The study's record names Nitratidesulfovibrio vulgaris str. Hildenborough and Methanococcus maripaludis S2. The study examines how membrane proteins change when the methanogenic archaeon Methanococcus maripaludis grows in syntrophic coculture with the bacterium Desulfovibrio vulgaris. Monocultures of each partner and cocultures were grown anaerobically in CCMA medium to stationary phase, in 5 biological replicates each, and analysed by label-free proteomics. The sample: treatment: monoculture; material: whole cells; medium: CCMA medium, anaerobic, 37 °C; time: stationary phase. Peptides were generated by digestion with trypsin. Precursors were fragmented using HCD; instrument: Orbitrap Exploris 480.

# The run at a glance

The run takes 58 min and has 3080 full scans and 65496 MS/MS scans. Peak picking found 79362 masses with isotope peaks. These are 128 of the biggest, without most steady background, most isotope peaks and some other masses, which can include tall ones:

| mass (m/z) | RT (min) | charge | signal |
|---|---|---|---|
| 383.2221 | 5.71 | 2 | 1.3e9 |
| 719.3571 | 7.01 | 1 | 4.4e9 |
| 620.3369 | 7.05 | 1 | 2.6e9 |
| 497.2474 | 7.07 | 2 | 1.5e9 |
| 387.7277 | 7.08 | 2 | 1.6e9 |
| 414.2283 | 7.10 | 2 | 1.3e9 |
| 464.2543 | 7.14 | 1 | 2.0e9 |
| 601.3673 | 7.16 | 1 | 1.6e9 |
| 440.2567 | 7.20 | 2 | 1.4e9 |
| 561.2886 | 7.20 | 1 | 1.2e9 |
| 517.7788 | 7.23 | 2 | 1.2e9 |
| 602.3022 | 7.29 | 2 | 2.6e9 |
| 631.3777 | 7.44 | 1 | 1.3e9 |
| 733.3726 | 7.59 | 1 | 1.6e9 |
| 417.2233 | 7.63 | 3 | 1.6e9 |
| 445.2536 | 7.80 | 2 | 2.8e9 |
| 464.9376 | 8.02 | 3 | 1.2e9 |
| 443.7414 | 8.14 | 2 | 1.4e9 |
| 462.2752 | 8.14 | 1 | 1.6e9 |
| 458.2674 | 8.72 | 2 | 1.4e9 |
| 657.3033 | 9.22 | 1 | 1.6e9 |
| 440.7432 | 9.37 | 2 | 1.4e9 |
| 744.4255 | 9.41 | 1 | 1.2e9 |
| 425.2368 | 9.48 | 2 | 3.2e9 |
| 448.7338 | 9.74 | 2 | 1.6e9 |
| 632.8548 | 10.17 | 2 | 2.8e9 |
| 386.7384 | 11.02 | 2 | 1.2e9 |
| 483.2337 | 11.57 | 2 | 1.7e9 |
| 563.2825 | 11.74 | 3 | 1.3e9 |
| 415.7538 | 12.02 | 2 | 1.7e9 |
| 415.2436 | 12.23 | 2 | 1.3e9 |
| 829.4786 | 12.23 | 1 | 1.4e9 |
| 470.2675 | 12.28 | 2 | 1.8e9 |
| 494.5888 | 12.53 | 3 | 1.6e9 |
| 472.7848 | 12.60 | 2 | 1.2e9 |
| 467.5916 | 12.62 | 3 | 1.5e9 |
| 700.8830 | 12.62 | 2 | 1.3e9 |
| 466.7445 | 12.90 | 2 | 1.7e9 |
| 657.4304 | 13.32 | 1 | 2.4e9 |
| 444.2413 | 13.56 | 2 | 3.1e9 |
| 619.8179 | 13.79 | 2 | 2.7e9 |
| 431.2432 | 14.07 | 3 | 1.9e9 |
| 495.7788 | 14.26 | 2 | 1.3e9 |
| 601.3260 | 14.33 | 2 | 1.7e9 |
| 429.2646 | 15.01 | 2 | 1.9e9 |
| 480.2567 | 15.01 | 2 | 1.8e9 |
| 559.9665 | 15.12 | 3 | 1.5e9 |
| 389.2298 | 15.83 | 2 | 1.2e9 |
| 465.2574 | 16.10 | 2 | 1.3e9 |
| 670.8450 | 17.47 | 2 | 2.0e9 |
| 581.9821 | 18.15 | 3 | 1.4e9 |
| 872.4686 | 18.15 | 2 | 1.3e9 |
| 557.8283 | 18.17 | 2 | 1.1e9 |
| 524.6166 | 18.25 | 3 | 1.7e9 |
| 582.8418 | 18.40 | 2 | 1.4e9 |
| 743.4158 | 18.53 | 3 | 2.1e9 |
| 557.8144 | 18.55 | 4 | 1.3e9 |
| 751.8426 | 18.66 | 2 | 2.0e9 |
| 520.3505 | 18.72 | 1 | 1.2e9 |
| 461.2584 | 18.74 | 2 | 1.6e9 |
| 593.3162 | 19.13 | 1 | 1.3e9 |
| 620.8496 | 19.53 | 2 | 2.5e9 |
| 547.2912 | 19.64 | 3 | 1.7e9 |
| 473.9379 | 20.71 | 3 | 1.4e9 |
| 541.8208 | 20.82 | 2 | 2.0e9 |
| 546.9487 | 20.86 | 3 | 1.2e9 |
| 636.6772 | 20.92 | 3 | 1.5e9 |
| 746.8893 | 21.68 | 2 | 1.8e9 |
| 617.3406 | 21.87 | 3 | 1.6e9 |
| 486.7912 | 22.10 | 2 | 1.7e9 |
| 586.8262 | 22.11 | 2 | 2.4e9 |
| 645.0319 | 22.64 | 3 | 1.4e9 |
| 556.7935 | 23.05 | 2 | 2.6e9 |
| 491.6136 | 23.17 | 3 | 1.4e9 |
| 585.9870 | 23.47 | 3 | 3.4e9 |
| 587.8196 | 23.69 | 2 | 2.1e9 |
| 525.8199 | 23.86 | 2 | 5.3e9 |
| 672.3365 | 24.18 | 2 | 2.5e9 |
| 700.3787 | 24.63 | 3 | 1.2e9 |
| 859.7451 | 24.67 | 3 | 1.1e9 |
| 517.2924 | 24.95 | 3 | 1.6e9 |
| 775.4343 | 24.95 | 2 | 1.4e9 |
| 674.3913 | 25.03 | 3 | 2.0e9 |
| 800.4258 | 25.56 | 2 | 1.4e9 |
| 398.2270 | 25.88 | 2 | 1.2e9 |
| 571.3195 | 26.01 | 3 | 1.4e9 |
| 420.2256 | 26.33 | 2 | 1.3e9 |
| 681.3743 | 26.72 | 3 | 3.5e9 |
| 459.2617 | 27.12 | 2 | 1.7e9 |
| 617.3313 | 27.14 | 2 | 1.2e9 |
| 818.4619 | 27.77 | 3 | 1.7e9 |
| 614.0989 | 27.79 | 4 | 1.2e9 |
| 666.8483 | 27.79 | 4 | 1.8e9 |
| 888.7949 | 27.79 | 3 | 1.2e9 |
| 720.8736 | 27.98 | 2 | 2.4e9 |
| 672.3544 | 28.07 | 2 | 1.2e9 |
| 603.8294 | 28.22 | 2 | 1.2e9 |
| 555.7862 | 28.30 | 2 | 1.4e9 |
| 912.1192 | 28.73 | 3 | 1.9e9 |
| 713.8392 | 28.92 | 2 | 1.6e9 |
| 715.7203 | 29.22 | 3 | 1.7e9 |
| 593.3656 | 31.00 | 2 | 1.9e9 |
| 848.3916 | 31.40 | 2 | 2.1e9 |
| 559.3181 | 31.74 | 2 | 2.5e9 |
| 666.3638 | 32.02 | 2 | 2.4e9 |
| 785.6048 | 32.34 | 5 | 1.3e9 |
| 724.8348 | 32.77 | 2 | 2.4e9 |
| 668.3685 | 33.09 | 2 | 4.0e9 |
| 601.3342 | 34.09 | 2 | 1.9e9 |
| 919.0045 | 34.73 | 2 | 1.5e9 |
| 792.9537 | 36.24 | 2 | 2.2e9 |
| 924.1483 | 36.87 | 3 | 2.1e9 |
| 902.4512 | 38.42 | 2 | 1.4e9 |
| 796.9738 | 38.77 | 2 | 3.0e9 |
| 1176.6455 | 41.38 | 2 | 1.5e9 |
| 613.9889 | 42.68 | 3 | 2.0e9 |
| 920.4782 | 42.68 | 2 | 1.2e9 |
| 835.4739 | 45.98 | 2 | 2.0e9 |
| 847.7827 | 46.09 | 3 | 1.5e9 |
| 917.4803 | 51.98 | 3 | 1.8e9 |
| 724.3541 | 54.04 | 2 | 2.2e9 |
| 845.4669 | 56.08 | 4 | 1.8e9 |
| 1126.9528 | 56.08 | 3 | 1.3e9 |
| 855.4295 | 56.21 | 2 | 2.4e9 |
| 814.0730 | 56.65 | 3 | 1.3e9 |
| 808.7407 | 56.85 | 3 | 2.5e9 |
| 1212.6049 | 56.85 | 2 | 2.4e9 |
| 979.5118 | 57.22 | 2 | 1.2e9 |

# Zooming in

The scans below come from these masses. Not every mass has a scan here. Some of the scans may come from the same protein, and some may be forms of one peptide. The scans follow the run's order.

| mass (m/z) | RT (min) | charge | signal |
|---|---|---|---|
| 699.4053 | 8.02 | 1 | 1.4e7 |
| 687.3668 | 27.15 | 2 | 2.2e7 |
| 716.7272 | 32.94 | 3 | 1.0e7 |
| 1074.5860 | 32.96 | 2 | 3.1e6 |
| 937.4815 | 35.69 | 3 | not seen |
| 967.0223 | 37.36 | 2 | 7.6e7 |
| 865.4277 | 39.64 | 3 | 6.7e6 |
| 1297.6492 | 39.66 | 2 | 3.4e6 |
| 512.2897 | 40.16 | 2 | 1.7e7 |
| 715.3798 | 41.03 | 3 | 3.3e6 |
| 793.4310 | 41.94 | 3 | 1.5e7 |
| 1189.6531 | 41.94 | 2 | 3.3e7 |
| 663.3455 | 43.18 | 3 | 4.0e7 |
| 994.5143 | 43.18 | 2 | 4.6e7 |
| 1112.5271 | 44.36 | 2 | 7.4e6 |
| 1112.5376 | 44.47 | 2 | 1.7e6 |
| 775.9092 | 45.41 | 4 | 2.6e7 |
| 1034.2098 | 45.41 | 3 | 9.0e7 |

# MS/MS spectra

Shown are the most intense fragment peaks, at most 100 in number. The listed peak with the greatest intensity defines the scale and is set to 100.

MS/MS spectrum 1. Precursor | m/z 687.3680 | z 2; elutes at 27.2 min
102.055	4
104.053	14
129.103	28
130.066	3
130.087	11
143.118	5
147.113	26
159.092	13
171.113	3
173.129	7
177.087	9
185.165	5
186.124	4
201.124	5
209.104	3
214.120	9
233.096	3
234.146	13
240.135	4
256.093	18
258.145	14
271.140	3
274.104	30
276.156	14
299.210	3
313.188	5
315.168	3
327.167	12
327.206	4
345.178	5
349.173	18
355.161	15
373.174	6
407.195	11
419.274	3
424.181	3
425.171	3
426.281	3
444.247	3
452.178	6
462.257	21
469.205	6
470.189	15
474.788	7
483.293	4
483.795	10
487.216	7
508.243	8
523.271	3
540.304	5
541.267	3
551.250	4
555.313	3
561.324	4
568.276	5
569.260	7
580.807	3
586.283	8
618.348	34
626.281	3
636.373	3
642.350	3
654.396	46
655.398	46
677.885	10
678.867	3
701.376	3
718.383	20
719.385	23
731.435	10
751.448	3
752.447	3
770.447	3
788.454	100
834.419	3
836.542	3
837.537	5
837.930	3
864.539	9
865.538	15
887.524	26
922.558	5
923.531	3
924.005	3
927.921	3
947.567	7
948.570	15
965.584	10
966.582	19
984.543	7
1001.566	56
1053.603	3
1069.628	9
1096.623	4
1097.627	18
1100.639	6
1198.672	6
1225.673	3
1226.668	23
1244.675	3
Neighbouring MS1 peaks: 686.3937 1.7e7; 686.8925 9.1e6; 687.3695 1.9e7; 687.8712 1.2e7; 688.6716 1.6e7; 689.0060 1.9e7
Peak annotations:
147.113,y1
234.146,y2
349.173,y3
462.257,y4
561.324,y5
618.348,y6
731.435,y7
788.454,y8
887.524,y9
1001.566,y10
1100.639,y11
274.104,b3
373.174,b4
487.216,b5
586.283,b6
129.103,y1-H2O
130.087,y1-NH3
444.247,y4-H2O
770.447,y8-H2O
984.543,y10-NH3
256.093,b3-H2O
355.161,b4-H2O
469.205,b5-H2O
470.189,b5-NH3
568.276,b6-H2O
569.260,b6-NH3
626.281,b7-NH3
345.178,a4
173.129,int(TV-CO)
186.124,int(VN-CO)
201.124,int(TV)
214.120,int(VN)
271.140,int(NVG)
313.188,int(VNV)
315.168,int(TVN)
327.206,int(VGIG)
Top hit: GDTVNVGIGVIDSK (high)
Probably mixed in: GIVRIDPLTMEK (2+, m/z 686.39): b2 171.113, y2 276.156, y3 407.195, b4 426.281, y4 508.243, b6 654.396, y6 718.383, b7 751.448, b9 965.584, b10 1096.623, b11 1225.673

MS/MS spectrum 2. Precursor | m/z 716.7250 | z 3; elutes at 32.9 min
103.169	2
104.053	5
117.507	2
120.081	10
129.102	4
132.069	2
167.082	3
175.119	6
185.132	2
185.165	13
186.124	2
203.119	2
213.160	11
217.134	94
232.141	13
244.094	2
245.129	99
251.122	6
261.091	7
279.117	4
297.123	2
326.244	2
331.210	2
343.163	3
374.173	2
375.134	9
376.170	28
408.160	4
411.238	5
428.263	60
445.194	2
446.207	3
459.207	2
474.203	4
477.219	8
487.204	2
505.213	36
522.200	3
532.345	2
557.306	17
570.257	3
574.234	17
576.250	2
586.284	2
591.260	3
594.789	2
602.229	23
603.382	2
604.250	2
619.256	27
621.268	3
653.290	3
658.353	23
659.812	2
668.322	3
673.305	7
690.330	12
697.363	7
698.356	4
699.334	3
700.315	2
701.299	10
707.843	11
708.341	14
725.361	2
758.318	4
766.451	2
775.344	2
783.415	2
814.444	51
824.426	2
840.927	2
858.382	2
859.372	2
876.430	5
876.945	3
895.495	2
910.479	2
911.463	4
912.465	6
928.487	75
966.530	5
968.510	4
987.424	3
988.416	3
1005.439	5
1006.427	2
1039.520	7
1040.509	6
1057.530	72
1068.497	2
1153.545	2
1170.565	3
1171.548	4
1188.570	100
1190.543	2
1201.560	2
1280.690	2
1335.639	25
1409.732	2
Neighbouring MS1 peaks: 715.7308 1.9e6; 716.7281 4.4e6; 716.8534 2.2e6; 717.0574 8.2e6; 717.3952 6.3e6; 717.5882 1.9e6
Peak annotations:
532.345,y5
603.382,y6
766.451,y7
895.495,y8
966.530,y9
1280.690,y12
1409.732,y13
783.415,y15++
840.927,y16++
968.510,y19++
213.160,b2
326.244,b3
129.102,y1-H2O
185.165,a2
Top hit: IVIAADGVESNIAEYAGLKSK (fairly high)

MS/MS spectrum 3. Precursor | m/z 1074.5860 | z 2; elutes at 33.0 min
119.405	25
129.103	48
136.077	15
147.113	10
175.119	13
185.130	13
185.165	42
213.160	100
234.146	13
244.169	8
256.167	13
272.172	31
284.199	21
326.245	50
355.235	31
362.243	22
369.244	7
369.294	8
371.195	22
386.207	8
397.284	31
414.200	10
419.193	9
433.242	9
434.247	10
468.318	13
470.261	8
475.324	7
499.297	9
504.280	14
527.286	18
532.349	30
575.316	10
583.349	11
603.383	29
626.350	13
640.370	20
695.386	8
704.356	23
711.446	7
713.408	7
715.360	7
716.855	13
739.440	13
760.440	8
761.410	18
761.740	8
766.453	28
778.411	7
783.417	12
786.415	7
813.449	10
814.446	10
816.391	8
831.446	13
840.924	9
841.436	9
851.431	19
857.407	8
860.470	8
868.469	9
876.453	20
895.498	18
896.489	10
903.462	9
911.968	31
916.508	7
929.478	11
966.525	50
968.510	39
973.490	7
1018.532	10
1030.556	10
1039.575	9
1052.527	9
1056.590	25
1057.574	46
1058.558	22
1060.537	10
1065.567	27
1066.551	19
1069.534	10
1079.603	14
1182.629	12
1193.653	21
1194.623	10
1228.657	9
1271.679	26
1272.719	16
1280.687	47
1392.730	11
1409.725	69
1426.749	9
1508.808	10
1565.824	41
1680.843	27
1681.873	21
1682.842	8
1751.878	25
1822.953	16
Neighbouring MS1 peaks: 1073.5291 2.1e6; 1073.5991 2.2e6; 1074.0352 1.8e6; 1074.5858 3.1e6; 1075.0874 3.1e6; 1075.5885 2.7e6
Same neutral mass as scan 2, at another charge and at about the same time. Shared peaks include that scan's y7, y8, y9, y12, y13, y15++, y16++ and y19++.
Peak annotations:
147.113,y1
234.146,y2
362.243,y3
475.324,y4
532.349,y5
603.383,y6
766.453,y7
895.498,y8
966.525,y9
1079.603,y10
1193.653,y11
1280.687,y12
1409.725,y13
1508.808,y14
1565.824,y15
783.417,y15++
1680.843,y16
840.924,y16++
1751.878,y17
876.453,y17++
1822.953,y18
911.968,y18++
968.510,y19++
213.160,b2
326.245,b3
397.284,b4
468.318,b5
583.349,b6
640.370,b7
739.440,b8
868.469,b9
1069.534,b11
1182.629,b12
129.103,y1-H2O
903.462,y18-NH3++
1052.527,b11-NH3
185.165,a2
711.446,a8
1065.567,precursor-H2O++
185.130,int(IA)
256.167,int(IAA)
284.199,int(VIA)
355.235,int(VIAA)
371.195,int(IAAD)
386.207,int(SNIA)
136.077,Y immonium
Top hit: IVIAADGVESNIAEYAGLKSK (high)

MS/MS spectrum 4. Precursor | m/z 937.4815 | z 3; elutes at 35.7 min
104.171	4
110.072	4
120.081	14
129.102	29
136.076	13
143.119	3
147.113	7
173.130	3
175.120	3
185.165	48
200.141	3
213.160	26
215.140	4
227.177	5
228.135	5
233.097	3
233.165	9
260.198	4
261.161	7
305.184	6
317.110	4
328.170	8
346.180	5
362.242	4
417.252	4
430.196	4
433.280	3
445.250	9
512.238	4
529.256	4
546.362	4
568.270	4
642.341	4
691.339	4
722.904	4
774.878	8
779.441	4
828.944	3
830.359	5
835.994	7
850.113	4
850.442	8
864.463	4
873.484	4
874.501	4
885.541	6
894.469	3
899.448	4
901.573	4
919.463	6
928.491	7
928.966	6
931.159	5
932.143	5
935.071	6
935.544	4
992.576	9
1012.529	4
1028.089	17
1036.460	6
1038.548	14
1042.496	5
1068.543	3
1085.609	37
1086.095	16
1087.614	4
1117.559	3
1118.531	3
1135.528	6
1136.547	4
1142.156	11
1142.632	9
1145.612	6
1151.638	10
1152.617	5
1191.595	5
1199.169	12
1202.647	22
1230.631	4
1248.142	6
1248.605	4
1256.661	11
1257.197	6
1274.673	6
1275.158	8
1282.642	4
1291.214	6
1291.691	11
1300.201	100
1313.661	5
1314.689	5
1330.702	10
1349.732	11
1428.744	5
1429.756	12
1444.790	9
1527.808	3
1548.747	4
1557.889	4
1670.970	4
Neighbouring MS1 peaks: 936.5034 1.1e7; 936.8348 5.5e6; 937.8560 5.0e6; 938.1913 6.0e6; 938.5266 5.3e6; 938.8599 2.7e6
Peak annotations:
147.113,y1
362.242,y3
1038.548,y9
1151.638,y10
1314.689,y11
1428.744,y12
1527.808,y13
899.448,y23+++
1036.460,b9
1135.528,b10
568.270,b10++
691.339,b12++
129.102,y1-H2O
828.944,y14-H2O++
215.140,a2
120.081,F immonium
136.076,Y immonium
1429.756,y12 isotope
Top hit: IEKTDDGYNVFVNYLGDEYIVKSK picked at isotope +1 (fairly high)

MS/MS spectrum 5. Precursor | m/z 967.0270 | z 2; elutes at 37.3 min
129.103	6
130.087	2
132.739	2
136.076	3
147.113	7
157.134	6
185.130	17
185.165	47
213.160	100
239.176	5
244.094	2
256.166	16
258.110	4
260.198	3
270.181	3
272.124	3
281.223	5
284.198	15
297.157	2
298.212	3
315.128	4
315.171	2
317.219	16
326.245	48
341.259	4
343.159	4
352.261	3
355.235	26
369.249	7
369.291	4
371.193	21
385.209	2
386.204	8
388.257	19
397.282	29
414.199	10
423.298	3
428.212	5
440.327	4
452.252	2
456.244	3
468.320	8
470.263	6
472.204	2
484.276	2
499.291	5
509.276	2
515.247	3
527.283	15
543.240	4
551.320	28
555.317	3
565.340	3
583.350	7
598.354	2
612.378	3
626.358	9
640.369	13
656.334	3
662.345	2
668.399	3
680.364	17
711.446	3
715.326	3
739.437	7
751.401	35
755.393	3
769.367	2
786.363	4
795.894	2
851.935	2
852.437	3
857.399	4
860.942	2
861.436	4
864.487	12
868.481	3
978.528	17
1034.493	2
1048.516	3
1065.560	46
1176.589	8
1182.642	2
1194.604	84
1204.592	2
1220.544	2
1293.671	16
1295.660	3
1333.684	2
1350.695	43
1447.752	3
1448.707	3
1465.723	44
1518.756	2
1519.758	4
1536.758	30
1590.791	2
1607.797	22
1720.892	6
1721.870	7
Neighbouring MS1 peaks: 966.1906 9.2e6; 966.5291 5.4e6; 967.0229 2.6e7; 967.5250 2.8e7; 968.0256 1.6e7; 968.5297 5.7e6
Compared with scan 2, this peptide measures about 215.11 Da lighter. Recurring here: scan 2's b2 and b3. Moved by the same mass, divided by the ion's charge: that scan's y9 to 751.401 (y7 here), y12 to 1065.560 (y10 here), y13 to 1194.604 (y11 here), y19++ to 860.942 (y17++ here).
Peak annotations:
147.113,y1
260.198,y2
317.219,y3
388.257,y4
551.320,y5
680.364,y6
751.401,y7
864.487,y8
978.528,y9
1065.560,y10
1194.604,y11
1293.671,y12
1350.695,y13
1465.723,y14
1536.758,y15
1607.797,y16
1720.892,y17
860.942,y17++
213.160,b2
326.245,b3
397.282,b4
468.320,b5
583.350,b6
640.369,b7
739.437,b8
868.481,b9
1182.642,b12
129.103,y1-H2O
130.087,y1-NH3
1176.589,y11-H2O
1448.707,y14-NH3
1518.756,y15-H2O
795.894,y16-NH3++
851.935,y17-H2O++
852.437,y17-NH3++
565.340,b6-H2O
185.165,a2
440.327,a5
612.378,a7
711.446,a8
157.134,int(IA-CO)
185.130,int(IA)
244.094,int(ADG)
256.166,int(IAA)
258.110,int(AAD)
272.124,int(DGV)
284.198,int(VIA)
315.128,int(AADG)
355.235,int(VIAA)
371.193,int(IAAD)
386.204,int(SNIA)
136.076,Y immonium
861.436,y17++ isotope
1519.758,y15-H2O isotope
Top hit: IVIAADGVESNIAEYAGLK (high)

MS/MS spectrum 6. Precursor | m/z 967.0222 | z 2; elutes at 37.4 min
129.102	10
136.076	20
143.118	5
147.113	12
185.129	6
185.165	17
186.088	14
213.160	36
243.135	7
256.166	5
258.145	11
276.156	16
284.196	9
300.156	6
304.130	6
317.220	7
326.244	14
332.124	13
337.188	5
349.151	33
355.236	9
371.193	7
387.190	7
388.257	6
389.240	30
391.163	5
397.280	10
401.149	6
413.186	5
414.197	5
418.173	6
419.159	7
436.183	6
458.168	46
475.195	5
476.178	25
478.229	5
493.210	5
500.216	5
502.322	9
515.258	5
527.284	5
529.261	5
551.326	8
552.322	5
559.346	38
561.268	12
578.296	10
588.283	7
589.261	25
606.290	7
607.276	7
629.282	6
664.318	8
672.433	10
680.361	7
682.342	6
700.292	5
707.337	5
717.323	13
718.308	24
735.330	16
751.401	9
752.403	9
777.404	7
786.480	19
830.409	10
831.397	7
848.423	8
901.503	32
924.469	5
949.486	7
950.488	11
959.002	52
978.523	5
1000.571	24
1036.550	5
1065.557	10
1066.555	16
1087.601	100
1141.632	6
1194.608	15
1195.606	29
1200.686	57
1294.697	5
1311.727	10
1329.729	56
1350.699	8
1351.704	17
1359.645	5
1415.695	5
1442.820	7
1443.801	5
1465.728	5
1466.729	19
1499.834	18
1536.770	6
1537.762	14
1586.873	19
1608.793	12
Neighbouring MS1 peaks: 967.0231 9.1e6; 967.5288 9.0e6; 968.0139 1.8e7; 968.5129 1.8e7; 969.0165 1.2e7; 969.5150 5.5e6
The same precursor as scan 5 and at about the same time. Recurring here: that scan's y6, y7, y9, y10, y11, y13, y14 and y15.
Peak annotations:
147.113,y1
317.220,y3
388.257,y4
551.326,y5
680.361,y6
751.401,y7
978.523,y9
1065.557,y10
1194.608,y11
1350.699,y13
1465.728,y14
1536.770,y15
213.160,b2
326.244,b3
397.280,b4
129.102,y1-H2O
185.165,a2
136.076,Y immonium
Top hit: IVIAADGVESNIAEYAGLK (fairly high)

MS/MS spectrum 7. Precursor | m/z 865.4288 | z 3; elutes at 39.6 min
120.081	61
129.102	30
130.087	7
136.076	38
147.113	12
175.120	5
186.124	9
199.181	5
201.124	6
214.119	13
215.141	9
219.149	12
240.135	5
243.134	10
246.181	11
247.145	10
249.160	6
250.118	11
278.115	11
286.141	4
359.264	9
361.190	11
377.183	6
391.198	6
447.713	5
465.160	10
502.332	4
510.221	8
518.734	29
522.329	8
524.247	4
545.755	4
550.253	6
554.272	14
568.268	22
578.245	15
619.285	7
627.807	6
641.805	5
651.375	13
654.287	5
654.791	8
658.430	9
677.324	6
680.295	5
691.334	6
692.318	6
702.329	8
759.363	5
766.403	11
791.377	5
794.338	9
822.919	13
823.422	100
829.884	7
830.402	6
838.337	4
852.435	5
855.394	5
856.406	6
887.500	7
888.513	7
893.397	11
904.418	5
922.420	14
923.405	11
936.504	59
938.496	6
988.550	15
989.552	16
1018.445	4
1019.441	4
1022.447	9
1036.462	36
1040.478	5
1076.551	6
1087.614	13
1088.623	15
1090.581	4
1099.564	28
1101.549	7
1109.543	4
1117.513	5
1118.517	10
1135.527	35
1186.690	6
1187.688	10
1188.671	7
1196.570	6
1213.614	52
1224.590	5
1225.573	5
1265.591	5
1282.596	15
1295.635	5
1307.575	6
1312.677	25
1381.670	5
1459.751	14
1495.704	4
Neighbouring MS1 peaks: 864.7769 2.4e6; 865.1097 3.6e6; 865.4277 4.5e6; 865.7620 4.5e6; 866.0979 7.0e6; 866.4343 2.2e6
Peak annotations:
147.113,y1
246.181,y2
359.264,y3
522.329,y4
651.375,y5
766.403,y6
823.422,y7
936.504,y8
1099.564,y9
1213.614,y10
1312.677,y11
1459.751,y12
243.134,b2
702.329,b6
759.363,b7
922.420,b8
1036.462,b9
518.734,b9++
1135.527,b10
568.268,b10++
1282.596,b11
641.805,b11++
1381.670,b12
691.334,b12++
1495.704,b13
829.884,b14++
1118.517,b19++
1224.590,b21++
129.102,y1-H2O
130.087,y1-NH3
1196.570,y10-NH3
1295.635,y11-NH3
904.418,b8-H2O
1018.445,b9-H2O
1019.441,b9-NH3
510.221,b9-NH3++
1117.513,b10-H2O
1265.591,b11-NH3
215.141,a2
186.124,int(NV-CO)
214.119,int(NV)
219.149,int(VF-CO)
247.145,int(VF)
250.118,int(YN-CO)
278.115,int(YN)
286.141,int(LGD)
361.190,int(NVF)
377.183,int(YNV)
391.198,int(NYL)
465.160,int(GDEY)
524.247,int(YNVF)
120.081,F immonium
136.076,Y immonium
Top hit: IEKTDDGYNVFVNYLGDEYIVK (high)
Probably mixed in: GM[+15.9949]DKMLVDDLGDVVVTNDGVTILR (3+, m/z 864.44): y1 175.120, y6 658.430, b7 791.377, y8 887.500, y9 988.550, y10 1087.614

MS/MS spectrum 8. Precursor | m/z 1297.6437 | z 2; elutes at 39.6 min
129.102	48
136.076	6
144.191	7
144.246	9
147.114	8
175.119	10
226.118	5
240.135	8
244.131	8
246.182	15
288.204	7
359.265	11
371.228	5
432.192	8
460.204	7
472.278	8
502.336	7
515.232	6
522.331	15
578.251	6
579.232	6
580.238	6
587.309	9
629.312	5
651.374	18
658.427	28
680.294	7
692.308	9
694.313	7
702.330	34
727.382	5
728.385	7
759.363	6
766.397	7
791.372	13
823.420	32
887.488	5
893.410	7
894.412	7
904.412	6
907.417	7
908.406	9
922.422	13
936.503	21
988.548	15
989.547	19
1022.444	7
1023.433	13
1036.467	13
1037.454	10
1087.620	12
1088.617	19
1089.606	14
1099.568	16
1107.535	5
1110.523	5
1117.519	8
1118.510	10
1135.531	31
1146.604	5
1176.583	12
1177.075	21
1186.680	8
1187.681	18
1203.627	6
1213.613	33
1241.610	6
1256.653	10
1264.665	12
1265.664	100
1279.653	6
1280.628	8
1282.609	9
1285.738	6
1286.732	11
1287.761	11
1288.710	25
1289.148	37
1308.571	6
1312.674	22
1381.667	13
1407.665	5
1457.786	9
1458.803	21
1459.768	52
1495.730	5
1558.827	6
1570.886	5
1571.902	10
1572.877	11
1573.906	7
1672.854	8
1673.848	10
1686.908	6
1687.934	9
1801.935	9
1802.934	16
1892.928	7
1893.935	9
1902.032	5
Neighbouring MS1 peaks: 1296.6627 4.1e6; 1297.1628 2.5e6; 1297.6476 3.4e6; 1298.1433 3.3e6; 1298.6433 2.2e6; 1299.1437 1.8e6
The same neutral mass as scan 7, at another charge and at about the same time. The peaks in common include scan 7's y5, y6, y7, y8, y9, y10, y11 and y12.
Peak annotations:
147.114,y1
246.182,y2
359.265,y3
522.331,y4
651.374,y5
766.397,y6
823.420,y7
936.503,y8
1099.568,y9
1213.613,y10
1312.674,y11
1459.768,y12
1558.827,y13
1672.854,y14
1892.928,y16
1176.583,y20++
371.228,b3
472.278,b4
587.309,b5
702.330,b6
759.363,b7
922.422,b8
1036.467,b9
1135.531,b10
1282.609,b11
1381.667,b12
1495.730,b13
1118.510,b19++
129.102,y1-H2O
904.412,b8-H2O
1117.519,b10-H2O
1107.535,a10
1289.148,precursor-NH3++
460.204,int(KTDD)
136.076,Y immonium
1177.075,y20++ isotope
1673.848,y14 isotope
1893.935,y16 isotope
Top hit: IEKTDDGYNVFVNYLGDEYIVK (high)
Probably mixed in: GMDKM[+15.9949]LVDDLGDVVVTNDGVTILR (2+, m/z 1296.16): y1 175.119, y2 288.204, b4 432.192, y4 502.336, b5 579.232, y6 658.427, b6 692.308, y9 988.548, y10 1087.620, y11 1186.680, y15 1570.886

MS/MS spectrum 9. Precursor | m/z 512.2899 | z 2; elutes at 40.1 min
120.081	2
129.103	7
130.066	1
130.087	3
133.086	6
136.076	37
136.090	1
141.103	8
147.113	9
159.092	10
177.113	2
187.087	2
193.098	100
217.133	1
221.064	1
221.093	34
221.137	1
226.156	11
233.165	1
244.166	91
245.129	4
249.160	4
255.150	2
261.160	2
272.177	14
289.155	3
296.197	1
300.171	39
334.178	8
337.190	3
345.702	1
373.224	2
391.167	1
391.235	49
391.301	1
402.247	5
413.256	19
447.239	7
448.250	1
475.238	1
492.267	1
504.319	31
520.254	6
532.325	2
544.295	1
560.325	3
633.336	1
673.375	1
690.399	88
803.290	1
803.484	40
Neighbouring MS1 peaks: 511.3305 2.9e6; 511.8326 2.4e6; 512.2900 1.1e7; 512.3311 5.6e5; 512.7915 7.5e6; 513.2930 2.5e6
Peak annotations:
147.113,y1
244.166,y2
391.235,y3
504.319,y4
690.399,y5
345.702,y5++
803.484,y6
402.247,y6++
221.093,b2
334.178,b3
520.254,b4
633.336,b5
129.103,y1-H2O
130.087,y1-NH3
226.156,y2-H2O
373.224,y3-H2O
673.375,y5-NH3
337.190,y5-NH3++
193.098,a2
217.133,int(FP-CO)
233.165,int(LF-CO)
245.129,int(FP)
261.160,int(LF)
272.177,int(IW-CO)
300.171,int(IW)
413.256,int(IWL)
447.239,int(WLF)
544.295,int(WLFP)
560.325,int(IWLF)
120.081,F immonium
136.076,Y immonium
159.092,W immonium
Top hit: GYIWLFPK (high)

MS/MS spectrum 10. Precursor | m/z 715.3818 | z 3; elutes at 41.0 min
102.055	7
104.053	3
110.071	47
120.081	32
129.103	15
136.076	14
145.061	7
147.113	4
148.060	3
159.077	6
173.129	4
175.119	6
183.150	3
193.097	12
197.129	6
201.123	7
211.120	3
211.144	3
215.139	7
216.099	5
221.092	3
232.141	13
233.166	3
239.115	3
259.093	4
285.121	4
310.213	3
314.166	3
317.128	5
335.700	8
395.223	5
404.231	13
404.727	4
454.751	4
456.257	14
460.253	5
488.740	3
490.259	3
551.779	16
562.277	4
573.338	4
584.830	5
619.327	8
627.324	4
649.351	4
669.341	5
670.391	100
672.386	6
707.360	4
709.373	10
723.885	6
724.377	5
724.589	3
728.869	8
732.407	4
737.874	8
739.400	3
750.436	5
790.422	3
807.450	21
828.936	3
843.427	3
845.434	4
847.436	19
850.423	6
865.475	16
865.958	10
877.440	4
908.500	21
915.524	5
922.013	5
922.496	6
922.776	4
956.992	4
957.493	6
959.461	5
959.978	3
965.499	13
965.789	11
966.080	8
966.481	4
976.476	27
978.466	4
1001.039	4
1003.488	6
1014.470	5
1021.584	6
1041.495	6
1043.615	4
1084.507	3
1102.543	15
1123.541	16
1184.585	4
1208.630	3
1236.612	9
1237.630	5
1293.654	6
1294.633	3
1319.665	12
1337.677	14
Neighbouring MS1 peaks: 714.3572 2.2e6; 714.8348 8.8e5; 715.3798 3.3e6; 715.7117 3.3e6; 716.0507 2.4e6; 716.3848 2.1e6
Peak annotations:
175.119,y1
232.141,y2
460.253,y4
573.338,y5
670.391,y6
335.700,y6++
807.450,y7
404.231,y7++
908.500,y8
454.751,y8++
1021.584,y9
584.830,y10++
649.351,y11++
456.257,b4
619.327,b5
732.407,b6
847.436,b7
976.476,b8
488.740,b8++
1123.541,b9
562.277,b9++
1337.677,b11
669.341,b11++
737.874,b12++
956.992,b16++
790.422,y7-NH3
395.223,y7-H2O++
211.120,b2-NH3
959.461,b8-NH3
1319.665,b11-H2O
728.869,b12-H2O++
709.373,precursor-H2O+++
183.150,int(PL-CO)
197.129,int(LT-H2O)
211.144,int(PL)
215.139,int(LT)
239.115,int(TH)
310.213,int(PLV)
102.055,E immonium
110.071,H immonium
120.081,F immonium
136.076,Y immonium
957.493,b16++ isotope
Top hit: RAIDYLDEFLTHPLVEGR (high)

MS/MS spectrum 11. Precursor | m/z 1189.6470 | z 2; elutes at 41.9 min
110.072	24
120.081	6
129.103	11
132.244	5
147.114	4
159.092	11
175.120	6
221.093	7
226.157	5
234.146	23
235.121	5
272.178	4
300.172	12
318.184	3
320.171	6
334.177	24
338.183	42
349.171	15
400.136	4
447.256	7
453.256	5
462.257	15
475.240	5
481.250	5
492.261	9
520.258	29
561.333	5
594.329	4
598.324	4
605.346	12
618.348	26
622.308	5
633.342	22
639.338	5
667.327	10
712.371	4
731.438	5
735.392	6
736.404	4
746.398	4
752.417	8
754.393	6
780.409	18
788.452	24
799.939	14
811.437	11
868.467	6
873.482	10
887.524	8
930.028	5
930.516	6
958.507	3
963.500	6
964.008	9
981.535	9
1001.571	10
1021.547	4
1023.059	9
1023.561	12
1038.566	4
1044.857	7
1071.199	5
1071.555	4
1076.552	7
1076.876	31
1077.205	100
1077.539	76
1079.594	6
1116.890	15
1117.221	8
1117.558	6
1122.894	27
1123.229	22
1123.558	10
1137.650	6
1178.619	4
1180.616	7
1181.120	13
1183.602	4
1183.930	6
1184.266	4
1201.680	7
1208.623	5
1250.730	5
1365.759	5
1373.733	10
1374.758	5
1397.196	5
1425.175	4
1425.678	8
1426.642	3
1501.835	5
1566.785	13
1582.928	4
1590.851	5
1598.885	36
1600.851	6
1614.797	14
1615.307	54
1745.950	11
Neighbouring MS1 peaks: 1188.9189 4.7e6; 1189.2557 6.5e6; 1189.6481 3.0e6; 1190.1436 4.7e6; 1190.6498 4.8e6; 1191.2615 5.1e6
Against scan 1, the neutral mass is about 1004.56 Da heavier. Recurring here: that scan's y3, y4, y5, y6, y7, y8, y9 and y10. Moved by the same mass: scan 1's b6 to 1590.851 (b14 here).
Peak annotations:
147.114,y1
234.146,y2
349.171,y3
462.257,y4
561.333,y5
618.348,y6
731.438,y7
788.452,y8
887.524,y9
1001.571,y10
1201.680,y12
1373.733,y14
1501.835,y15
1598.885,y16
799.939,y16++
1745.950,y17
873.482,y17++
930.028,y18++
1023.059,y19++
1079.594,y20++
221.093,b2
334.177,b3
520.258,b4
633.342,b5
780.409,b6
746.398,b13++
1590.851,b14
129.103,y1-H2O
492.261,a4
605.346,a5
752.417,a6
1181.120,precursor-NH3++
598.324,int(PKGDTV)
120.081,F immonium
159.092,W immonium
1023.561,y19++ isotope
Top hit: GYIWLFPKGDTVNVGIGVIDSK (high)

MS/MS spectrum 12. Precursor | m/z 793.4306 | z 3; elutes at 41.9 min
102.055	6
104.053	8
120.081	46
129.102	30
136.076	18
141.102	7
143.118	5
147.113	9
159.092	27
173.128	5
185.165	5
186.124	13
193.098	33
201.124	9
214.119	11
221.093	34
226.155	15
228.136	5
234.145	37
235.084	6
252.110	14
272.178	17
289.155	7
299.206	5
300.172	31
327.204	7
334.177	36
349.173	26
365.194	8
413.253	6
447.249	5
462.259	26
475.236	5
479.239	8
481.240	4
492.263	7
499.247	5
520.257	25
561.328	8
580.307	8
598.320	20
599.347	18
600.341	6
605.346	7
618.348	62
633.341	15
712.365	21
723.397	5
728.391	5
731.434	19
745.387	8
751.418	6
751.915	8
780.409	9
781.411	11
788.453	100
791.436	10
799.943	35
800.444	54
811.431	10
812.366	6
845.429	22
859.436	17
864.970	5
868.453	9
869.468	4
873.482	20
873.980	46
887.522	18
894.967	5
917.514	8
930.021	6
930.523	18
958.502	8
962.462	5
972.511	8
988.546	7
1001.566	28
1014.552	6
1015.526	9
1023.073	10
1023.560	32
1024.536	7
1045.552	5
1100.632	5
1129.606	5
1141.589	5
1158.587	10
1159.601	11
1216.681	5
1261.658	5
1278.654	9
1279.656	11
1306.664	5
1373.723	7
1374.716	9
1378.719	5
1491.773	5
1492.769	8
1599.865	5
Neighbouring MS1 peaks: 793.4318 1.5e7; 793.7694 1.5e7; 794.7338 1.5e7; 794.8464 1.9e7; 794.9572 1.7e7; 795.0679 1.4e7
The same neutral mass as scan 11, in a different charge state and at about the same time. Recurring here: that scan's y7, y8, y9, y10, y14, y16++, y17++ and y18++.
Peak annotations:
147.113,y1
234.145,y2
349.173,y3
462.259,y4
561.328,y5
618.348,y6
731.434,y7
788.453,y8
887.522,y9
1001.566,y10
1100.632,y11
1373.723,y14
751.418,y15++
799.943,y16++
873.482,y17++
930.021,y18++
221.093,b2
334.177,b3
520.257,b4
633.341,b5
780.409,b6
1278.654,b11
1491.773,b13
129.102,y1-H2O
600.341,y6-H2O
791.436,y16-NH3++
864.970,y17-NH3++
1014.552,y19-NH3++
1045.552,b9-NH3
1159.601,b10-H2O
580.307,b10-H2O++
193.098,a2
492.263,a4
605.346,a5
173.128,int(TV-CO)
186.124,int(KG)
201.124,int(TV)
214.119,int(VN)
226.155,int(PK)
228.136,int(GIG)
272.178,int(IW-CO)
300.172,int(IW)
327.204,int(VGIG)
413.253,int(IWL)
598.320,int(PKGDTV)
120.081,F immonium
136.076,Y immonium
159.092,W immonium
751.915,y15++ isotope
800.444,y16++ isotope
1279.656,b11 isotope
1374.716,y14 isotope
1492.769,b13 isotope
Top hit: GYIWLFPKGDTVNVGIGVIDSK (high)

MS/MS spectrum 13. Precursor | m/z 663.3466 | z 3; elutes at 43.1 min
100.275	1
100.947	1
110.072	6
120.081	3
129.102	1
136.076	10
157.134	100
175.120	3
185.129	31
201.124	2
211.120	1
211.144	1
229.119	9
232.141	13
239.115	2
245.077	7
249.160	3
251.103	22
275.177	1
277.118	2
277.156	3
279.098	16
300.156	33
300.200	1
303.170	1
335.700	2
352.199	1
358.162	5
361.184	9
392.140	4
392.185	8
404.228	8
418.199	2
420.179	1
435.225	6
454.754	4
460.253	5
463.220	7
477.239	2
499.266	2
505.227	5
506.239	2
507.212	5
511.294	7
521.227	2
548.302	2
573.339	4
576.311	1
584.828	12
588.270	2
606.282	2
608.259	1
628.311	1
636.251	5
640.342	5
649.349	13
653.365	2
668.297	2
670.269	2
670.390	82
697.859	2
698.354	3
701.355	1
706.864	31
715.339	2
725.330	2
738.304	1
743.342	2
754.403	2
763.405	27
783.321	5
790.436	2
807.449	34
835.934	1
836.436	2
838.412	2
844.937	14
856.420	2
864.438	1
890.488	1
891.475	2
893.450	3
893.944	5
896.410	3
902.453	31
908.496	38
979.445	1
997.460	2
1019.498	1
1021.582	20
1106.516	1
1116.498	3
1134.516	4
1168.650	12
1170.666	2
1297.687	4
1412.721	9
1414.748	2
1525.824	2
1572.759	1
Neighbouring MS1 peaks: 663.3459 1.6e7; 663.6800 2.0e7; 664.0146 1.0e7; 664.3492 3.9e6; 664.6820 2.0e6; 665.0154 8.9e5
Against scan 10, this peptide measures about 156.11 Da lighter. Recurring here: scan 10's y6++, y7, y7++, y8, y8++, y9, y10++ and y11++. Moved by the same mass: that scan's b4 to 300.156 (b3 here), b5 to 463.220 (b4 here).
Peak annotations:
175.120,y1
232.141,y2
361.184,y3
460.253,y4
573.339,y5
670.390,y6
335.700,y6++
807.449,y7
404.228,y7++
908.496,y8
454.754,y8++
1021.582,y9
511.294,y9++
1168.650,y10
584.828,y10++
1297.687,y11
649.349,y11++
1412.721,y12
706.864,y12++
763.405,y13++
844.937,y14++
902.453,y15++
185.129,b2
300.156,b3
463.220,b4
653.365,y6-NH3
890.488,y8-H2O
891.475,y8-NH3
640.342,y11-H2O++
697.859,y12-H2O++
698.354,y12-NH3++
754.403,y13-H2O++
835.934,y14-H2O++
893.450,y15-H2O++
893.944,y15-NH3++
157.134,a2
435.225,a4
201.124,int(ID-CO)
211.120,int(TH-CO)
211.144,int(PL)
229.119,int(ID)
239.115,int(TH)
245.077,int(DE)
249.160,int(YL-CO)
251.103,int(DY-CO)
277.118,int(EF)
277.156,int(YL)
279.098,int(DY)
352.199,int(LTH)
358.162,int(LDE)
392.185,int(IDY)
499.266,int(FLTH)
505.227,int(LDEF)
507.212,int(DYLD)
521.227,int(YLDE)
110.072,H immonium
120.081,F immonium
136.076,Y immonium
836.436,y14-H2O++ isotope
Top hit: AIDYLDEFLTHPLVEGR (high)

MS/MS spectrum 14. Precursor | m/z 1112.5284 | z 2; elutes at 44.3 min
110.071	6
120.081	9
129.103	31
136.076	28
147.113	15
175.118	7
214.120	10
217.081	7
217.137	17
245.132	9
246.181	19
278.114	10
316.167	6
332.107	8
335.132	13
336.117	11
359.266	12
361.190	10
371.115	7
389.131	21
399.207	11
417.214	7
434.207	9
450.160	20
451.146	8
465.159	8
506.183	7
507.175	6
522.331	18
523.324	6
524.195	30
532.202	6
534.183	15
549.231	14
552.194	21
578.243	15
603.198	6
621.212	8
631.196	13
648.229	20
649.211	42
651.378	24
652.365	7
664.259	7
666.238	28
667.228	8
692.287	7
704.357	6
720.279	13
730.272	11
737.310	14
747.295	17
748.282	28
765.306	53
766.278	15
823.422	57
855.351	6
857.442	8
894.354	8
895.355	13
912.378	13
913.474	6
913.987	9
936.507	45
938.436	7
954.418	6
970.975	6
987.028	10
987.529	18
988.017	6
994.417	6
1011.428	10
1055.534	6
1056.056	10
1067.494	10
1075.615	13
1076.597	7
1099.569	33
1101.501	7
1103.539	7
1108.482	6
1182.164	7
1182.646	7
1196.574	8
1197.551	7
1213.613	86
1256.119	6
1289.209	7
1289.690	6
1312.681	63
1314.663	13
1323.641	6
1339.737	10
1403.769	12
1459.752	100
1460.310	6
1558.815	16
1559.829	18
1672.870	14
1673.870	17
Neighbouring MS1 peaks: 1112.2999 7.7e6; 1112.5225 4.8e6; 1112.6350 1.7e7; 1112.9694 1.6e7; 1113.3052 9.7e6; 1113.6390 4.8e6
Compared with scan 7, this peptide measures about 370.22 Da lighter. Shared peaks include that scan's y4, y5, y7, y8, y9, y10, y11 and y12. Shifted by that mass: scan 7's b6 to 332.107 (b3 here), b7 to 389.131 (b4 here), b8 to 552.194 (b5 here), b9 to 666.238 (b6 here), b10 to 765.306 (b7 here).
Peak annotations:
147.113,y1
246.181,y2
359.266,y3
522.331,y4
651.378,y5
823.422,y7
936.507,y8
1099.569,y9
1213.613,y10
1312.681,y11
1459.752,y12
1558.815,y13
1672.870,y14
217.081,b2
332.107,b3
389.131,b4
552.194,b5
666.238,b6
765.306,b7
912.378,b8
129.103,y1-H2O
534.183,b5-H2O
648.229,b6-H2O
649.211,b6-NH3
747.295,b7-H2O
748.282,b7-NH3
895.355,b8-NH3
994.417,b9-NH3
737.310,a7
214.120,int(NV)
278.114,int(YN)
336.117,int(DGY)
361.190,int(NVF)
434.207,int(GYNV)
450.160,int(DGYN)
451.146,int(DDGY)
120.081,F immonium
136.076,Y immonium
1559.829,y13 isotope
1673.870,y14 isotope
Top hit: TDDGYNVFVNYLGDEYIVK (high)

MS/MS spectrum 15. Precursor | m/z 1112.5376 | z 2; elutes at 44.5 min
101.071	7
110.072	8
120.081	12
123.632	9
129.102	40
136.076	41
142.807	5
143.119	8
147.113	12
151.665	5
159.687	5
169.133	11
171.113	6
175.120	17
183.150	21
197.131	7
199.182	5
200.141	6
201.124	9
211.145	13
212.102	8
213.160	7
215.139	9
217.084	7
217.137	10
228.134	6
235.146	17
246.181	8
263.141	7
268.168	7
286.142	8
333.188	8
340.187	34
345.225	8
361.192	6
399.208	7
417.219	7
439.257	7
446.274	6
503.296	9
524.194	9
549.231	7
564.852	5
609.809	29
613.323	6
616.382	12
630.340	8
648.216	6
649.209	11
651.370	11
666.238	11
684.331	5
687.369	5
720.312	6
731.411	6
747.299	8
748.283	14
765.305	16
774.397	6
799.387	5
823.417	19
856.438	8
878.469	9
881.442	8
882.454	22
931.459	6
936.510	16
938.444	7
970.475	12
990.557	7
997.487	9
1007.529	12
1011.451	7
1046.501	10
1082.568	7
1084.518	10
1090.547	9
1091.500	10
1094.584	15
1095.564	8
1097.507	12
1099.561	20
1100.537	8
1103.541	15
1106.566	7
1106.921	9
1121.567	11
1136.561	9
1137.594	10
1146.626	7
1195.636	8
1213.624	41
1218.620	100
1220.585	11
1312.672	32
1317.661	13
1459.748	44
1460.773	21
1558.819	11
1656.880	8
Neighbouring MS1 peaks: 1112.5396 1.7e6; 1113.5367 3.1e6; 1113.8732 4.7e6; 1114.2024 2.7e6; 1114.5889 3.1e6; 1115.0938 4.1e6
The same precursor as scan 14 and at about the same time. Recurring here: scan 14's y5, y7, y8, y9, y10, y11, y12 and y13.
Peak annotations:
147.113,y1
246.181,y2
651.370,y5
823.417,y7
936.510,y8
1099.561,y9
1213.624,y10
1312.672,y11
1459.748,y12
1558.819,y13
217.084,b2
666.238,b6
765.305,b7
1011.451,b9
129.102,y1-H2O
938.444,y16-NH3++
648.216,b6-H2O
649.209,b6-NH3
747.299,b7-H2O
748.283,b7-NH3
1103.541,precursor-H2O++
286.142,int(LGD)
120.081,F immonium
136.076,Y immonium
Top hit: TDDGYNVFVNYLGDEYIVK (fairly high)

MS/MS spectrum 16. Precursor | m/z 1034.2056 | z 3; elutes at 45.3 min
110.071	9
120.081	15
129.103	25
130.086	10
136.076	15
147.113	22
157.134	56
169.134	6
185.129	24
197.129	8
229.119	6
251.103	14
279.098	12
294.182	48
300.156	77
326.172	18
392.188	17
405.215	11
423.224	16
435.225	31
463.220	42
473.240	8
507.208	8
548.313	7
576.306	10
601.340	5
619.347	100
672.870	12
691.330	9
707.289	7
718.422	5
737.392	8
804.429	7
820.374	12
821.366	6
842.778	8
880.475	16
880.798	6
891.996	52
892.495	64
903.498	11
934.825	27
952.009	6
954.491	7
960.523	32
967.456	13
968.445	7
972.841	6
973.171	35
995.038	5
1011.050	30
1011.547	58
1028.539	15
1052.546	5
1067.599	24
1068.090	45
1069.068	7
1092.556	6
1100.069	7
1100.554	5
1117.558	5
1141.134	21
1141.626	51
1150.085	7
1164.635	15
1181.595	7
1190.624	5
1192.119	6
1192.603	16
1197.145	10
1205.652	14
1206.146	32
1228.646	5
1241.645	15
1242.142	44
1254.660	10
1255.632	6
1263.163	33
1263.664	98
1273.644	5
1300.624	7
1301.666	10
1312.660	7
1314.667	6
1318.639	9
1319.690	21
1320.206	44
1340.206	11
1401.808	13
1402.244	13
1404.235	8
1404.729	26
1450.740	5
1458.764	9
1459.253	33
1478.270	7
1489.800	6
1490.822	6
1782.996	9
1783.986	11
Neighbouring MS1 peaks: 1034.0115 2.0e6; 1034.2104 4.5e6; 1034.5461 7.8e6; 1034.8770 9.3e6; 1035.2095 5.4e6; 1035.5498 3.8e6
Compared with scan 13, the neutral mass is about 1112.58 Da heavier. Recurring here: that scan's b2, b3 and b4. Shifted by that mass, divided by the ion's charge: scan 13's y6 to 1782.996 (y16 here), y6++ to 891.996 (y16++ here), y7++ to 960.523 (y17++ here), y8++ to 1011.050 (y18++ here), y9++ to 1067.599 (y19++ here).
Peak annotations:
147.113,y1
294.182,y2
423.224,y3
619.347,y5
718.422,y6
903.498,y8
672.870,y12++
737.392,y13++
1782.996,y16
891.996,y16++
960.523,y17++
1011.050,y18++
1067.599,y19++
1141.134,y20++
1205.652,y21++
1263.163,y22++
1319.690,y23++
1458.764,y25++
972.841,y25+++
185.129,b2
300.156,b3
463.220,b4
576.306,b5
691.330,b6
820.374,b7
967.456,b8
1181.595,b10
1318.639,b11
1192.119,b21++
1241.645,b22++
1404.235,b25++
129.103,y1-H2O
130.086,y1-NH3
405.215,y3-H2O
601.340,y5-H2O
952.009,y17-NH3++
1197.145,y21-NH3++
1254.660,y22-NH3++
1300.624,b11-H2O
157.134,a2
435.225,a4
548.313,a5
1028.539,precursor-NH3+++
169.134,int(VP-CO)
197.129,int(VP)
229.119,int(ID)
251.103,int(DY-CO)
279.098,int(DY)
326.172,int(PVE)
473.240,int(PVEF)
507.208,int(DYLD)
110.071,H immonium
120.081,F immonium
136.076,Y immonium
892.495,y16++ isotope
1011.547,y18++ isotope
1141.626,y20++ isotope
1206.146,y21++ isotope
1242.142,b22++ isotope
1263.664,y22++ isotope
1783.986,y16 isotope
Top hit: AIDYLDEFLTHPLVEGRLDNAVPVEFK (high)

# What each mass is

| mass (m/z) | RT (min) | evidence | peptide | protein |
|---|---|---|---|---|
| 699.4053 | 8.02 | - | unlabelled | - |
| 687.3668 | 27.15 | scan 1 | GDTVNVGIGVIDSK | MMP0388 (or a close relative) |
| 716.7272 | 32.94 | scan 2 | IVIAADGVESNIAEYAGLKSK | MMP0388 (or a close relative) |
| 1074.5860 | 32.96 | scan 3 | IVIAADGVESNIAEYAGLKSK | MMP0388 (or a close relative) |
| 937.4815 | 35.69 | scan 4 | IEKTDDGYNVFVNYLGDEYIVKSK picked at isotope +1 | MMP0388 |
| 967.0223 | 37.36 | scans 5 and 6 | IVIAADGVESNIAEYAGLK | MMP0388 (or a close relative) |
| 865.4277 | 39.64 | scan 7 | IEKTDDGYNVFVNYLGDEYIVK | MMP0388 |
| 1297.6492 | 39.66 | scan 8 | IEKTDDGYNVFVNYLGDEYIVK | MMP0388 |
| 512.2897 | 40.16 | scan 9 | GYIWLFPK | MMP0388 (or a close relative) |
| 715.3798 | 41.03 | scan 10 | RAIDYLDEFLTHPLVEGR | MMP0388 |
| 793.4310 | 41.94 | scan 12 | GYIWLFPKGDTVNVGIGVIDSK | MMP0388 (or a close relative) |
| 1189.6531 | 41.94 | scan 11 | GYIWLFPKGDTVNVGIGVIDSK | MMP0388 (or a close relative) |
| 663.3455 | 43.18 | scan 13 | AIDYLDEFLTHPLVEGR | MMP0388 |
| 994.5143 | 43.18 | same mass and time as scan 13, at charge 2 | AIDYLDEFLTHPLVEGR | MMP0388 |
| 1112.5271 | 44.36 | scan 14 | TDDGYNVFVNYLGDEYIVK | MMP0388 |
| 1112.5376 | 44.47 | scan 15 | TDDGYNVFVNYLGDEYIVK | MMP0388 |
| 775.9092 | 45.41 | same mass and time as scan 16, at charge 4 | AIDYLDEFLTHPLVEGRLDNAVPVEFK | MMP0388 |
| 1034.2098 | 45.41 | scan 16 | AIDYLDEFLTHPLVEGRLDNAVPVEFK | MMP0388 |

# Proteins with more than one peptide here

- Scans 1, 2, 3, 4, 5, 6, 7, 8, 9, 10, 11, 12, 13, 14, 15 and 16: 11 peptides of Digeranylgeranylglycerophospholipid reductase (MMP0388, Q6M083). These scans cover residues 125-169, 205-226 and 228-255 of its 390 residues. 5 of the peptides could also come from a close relative.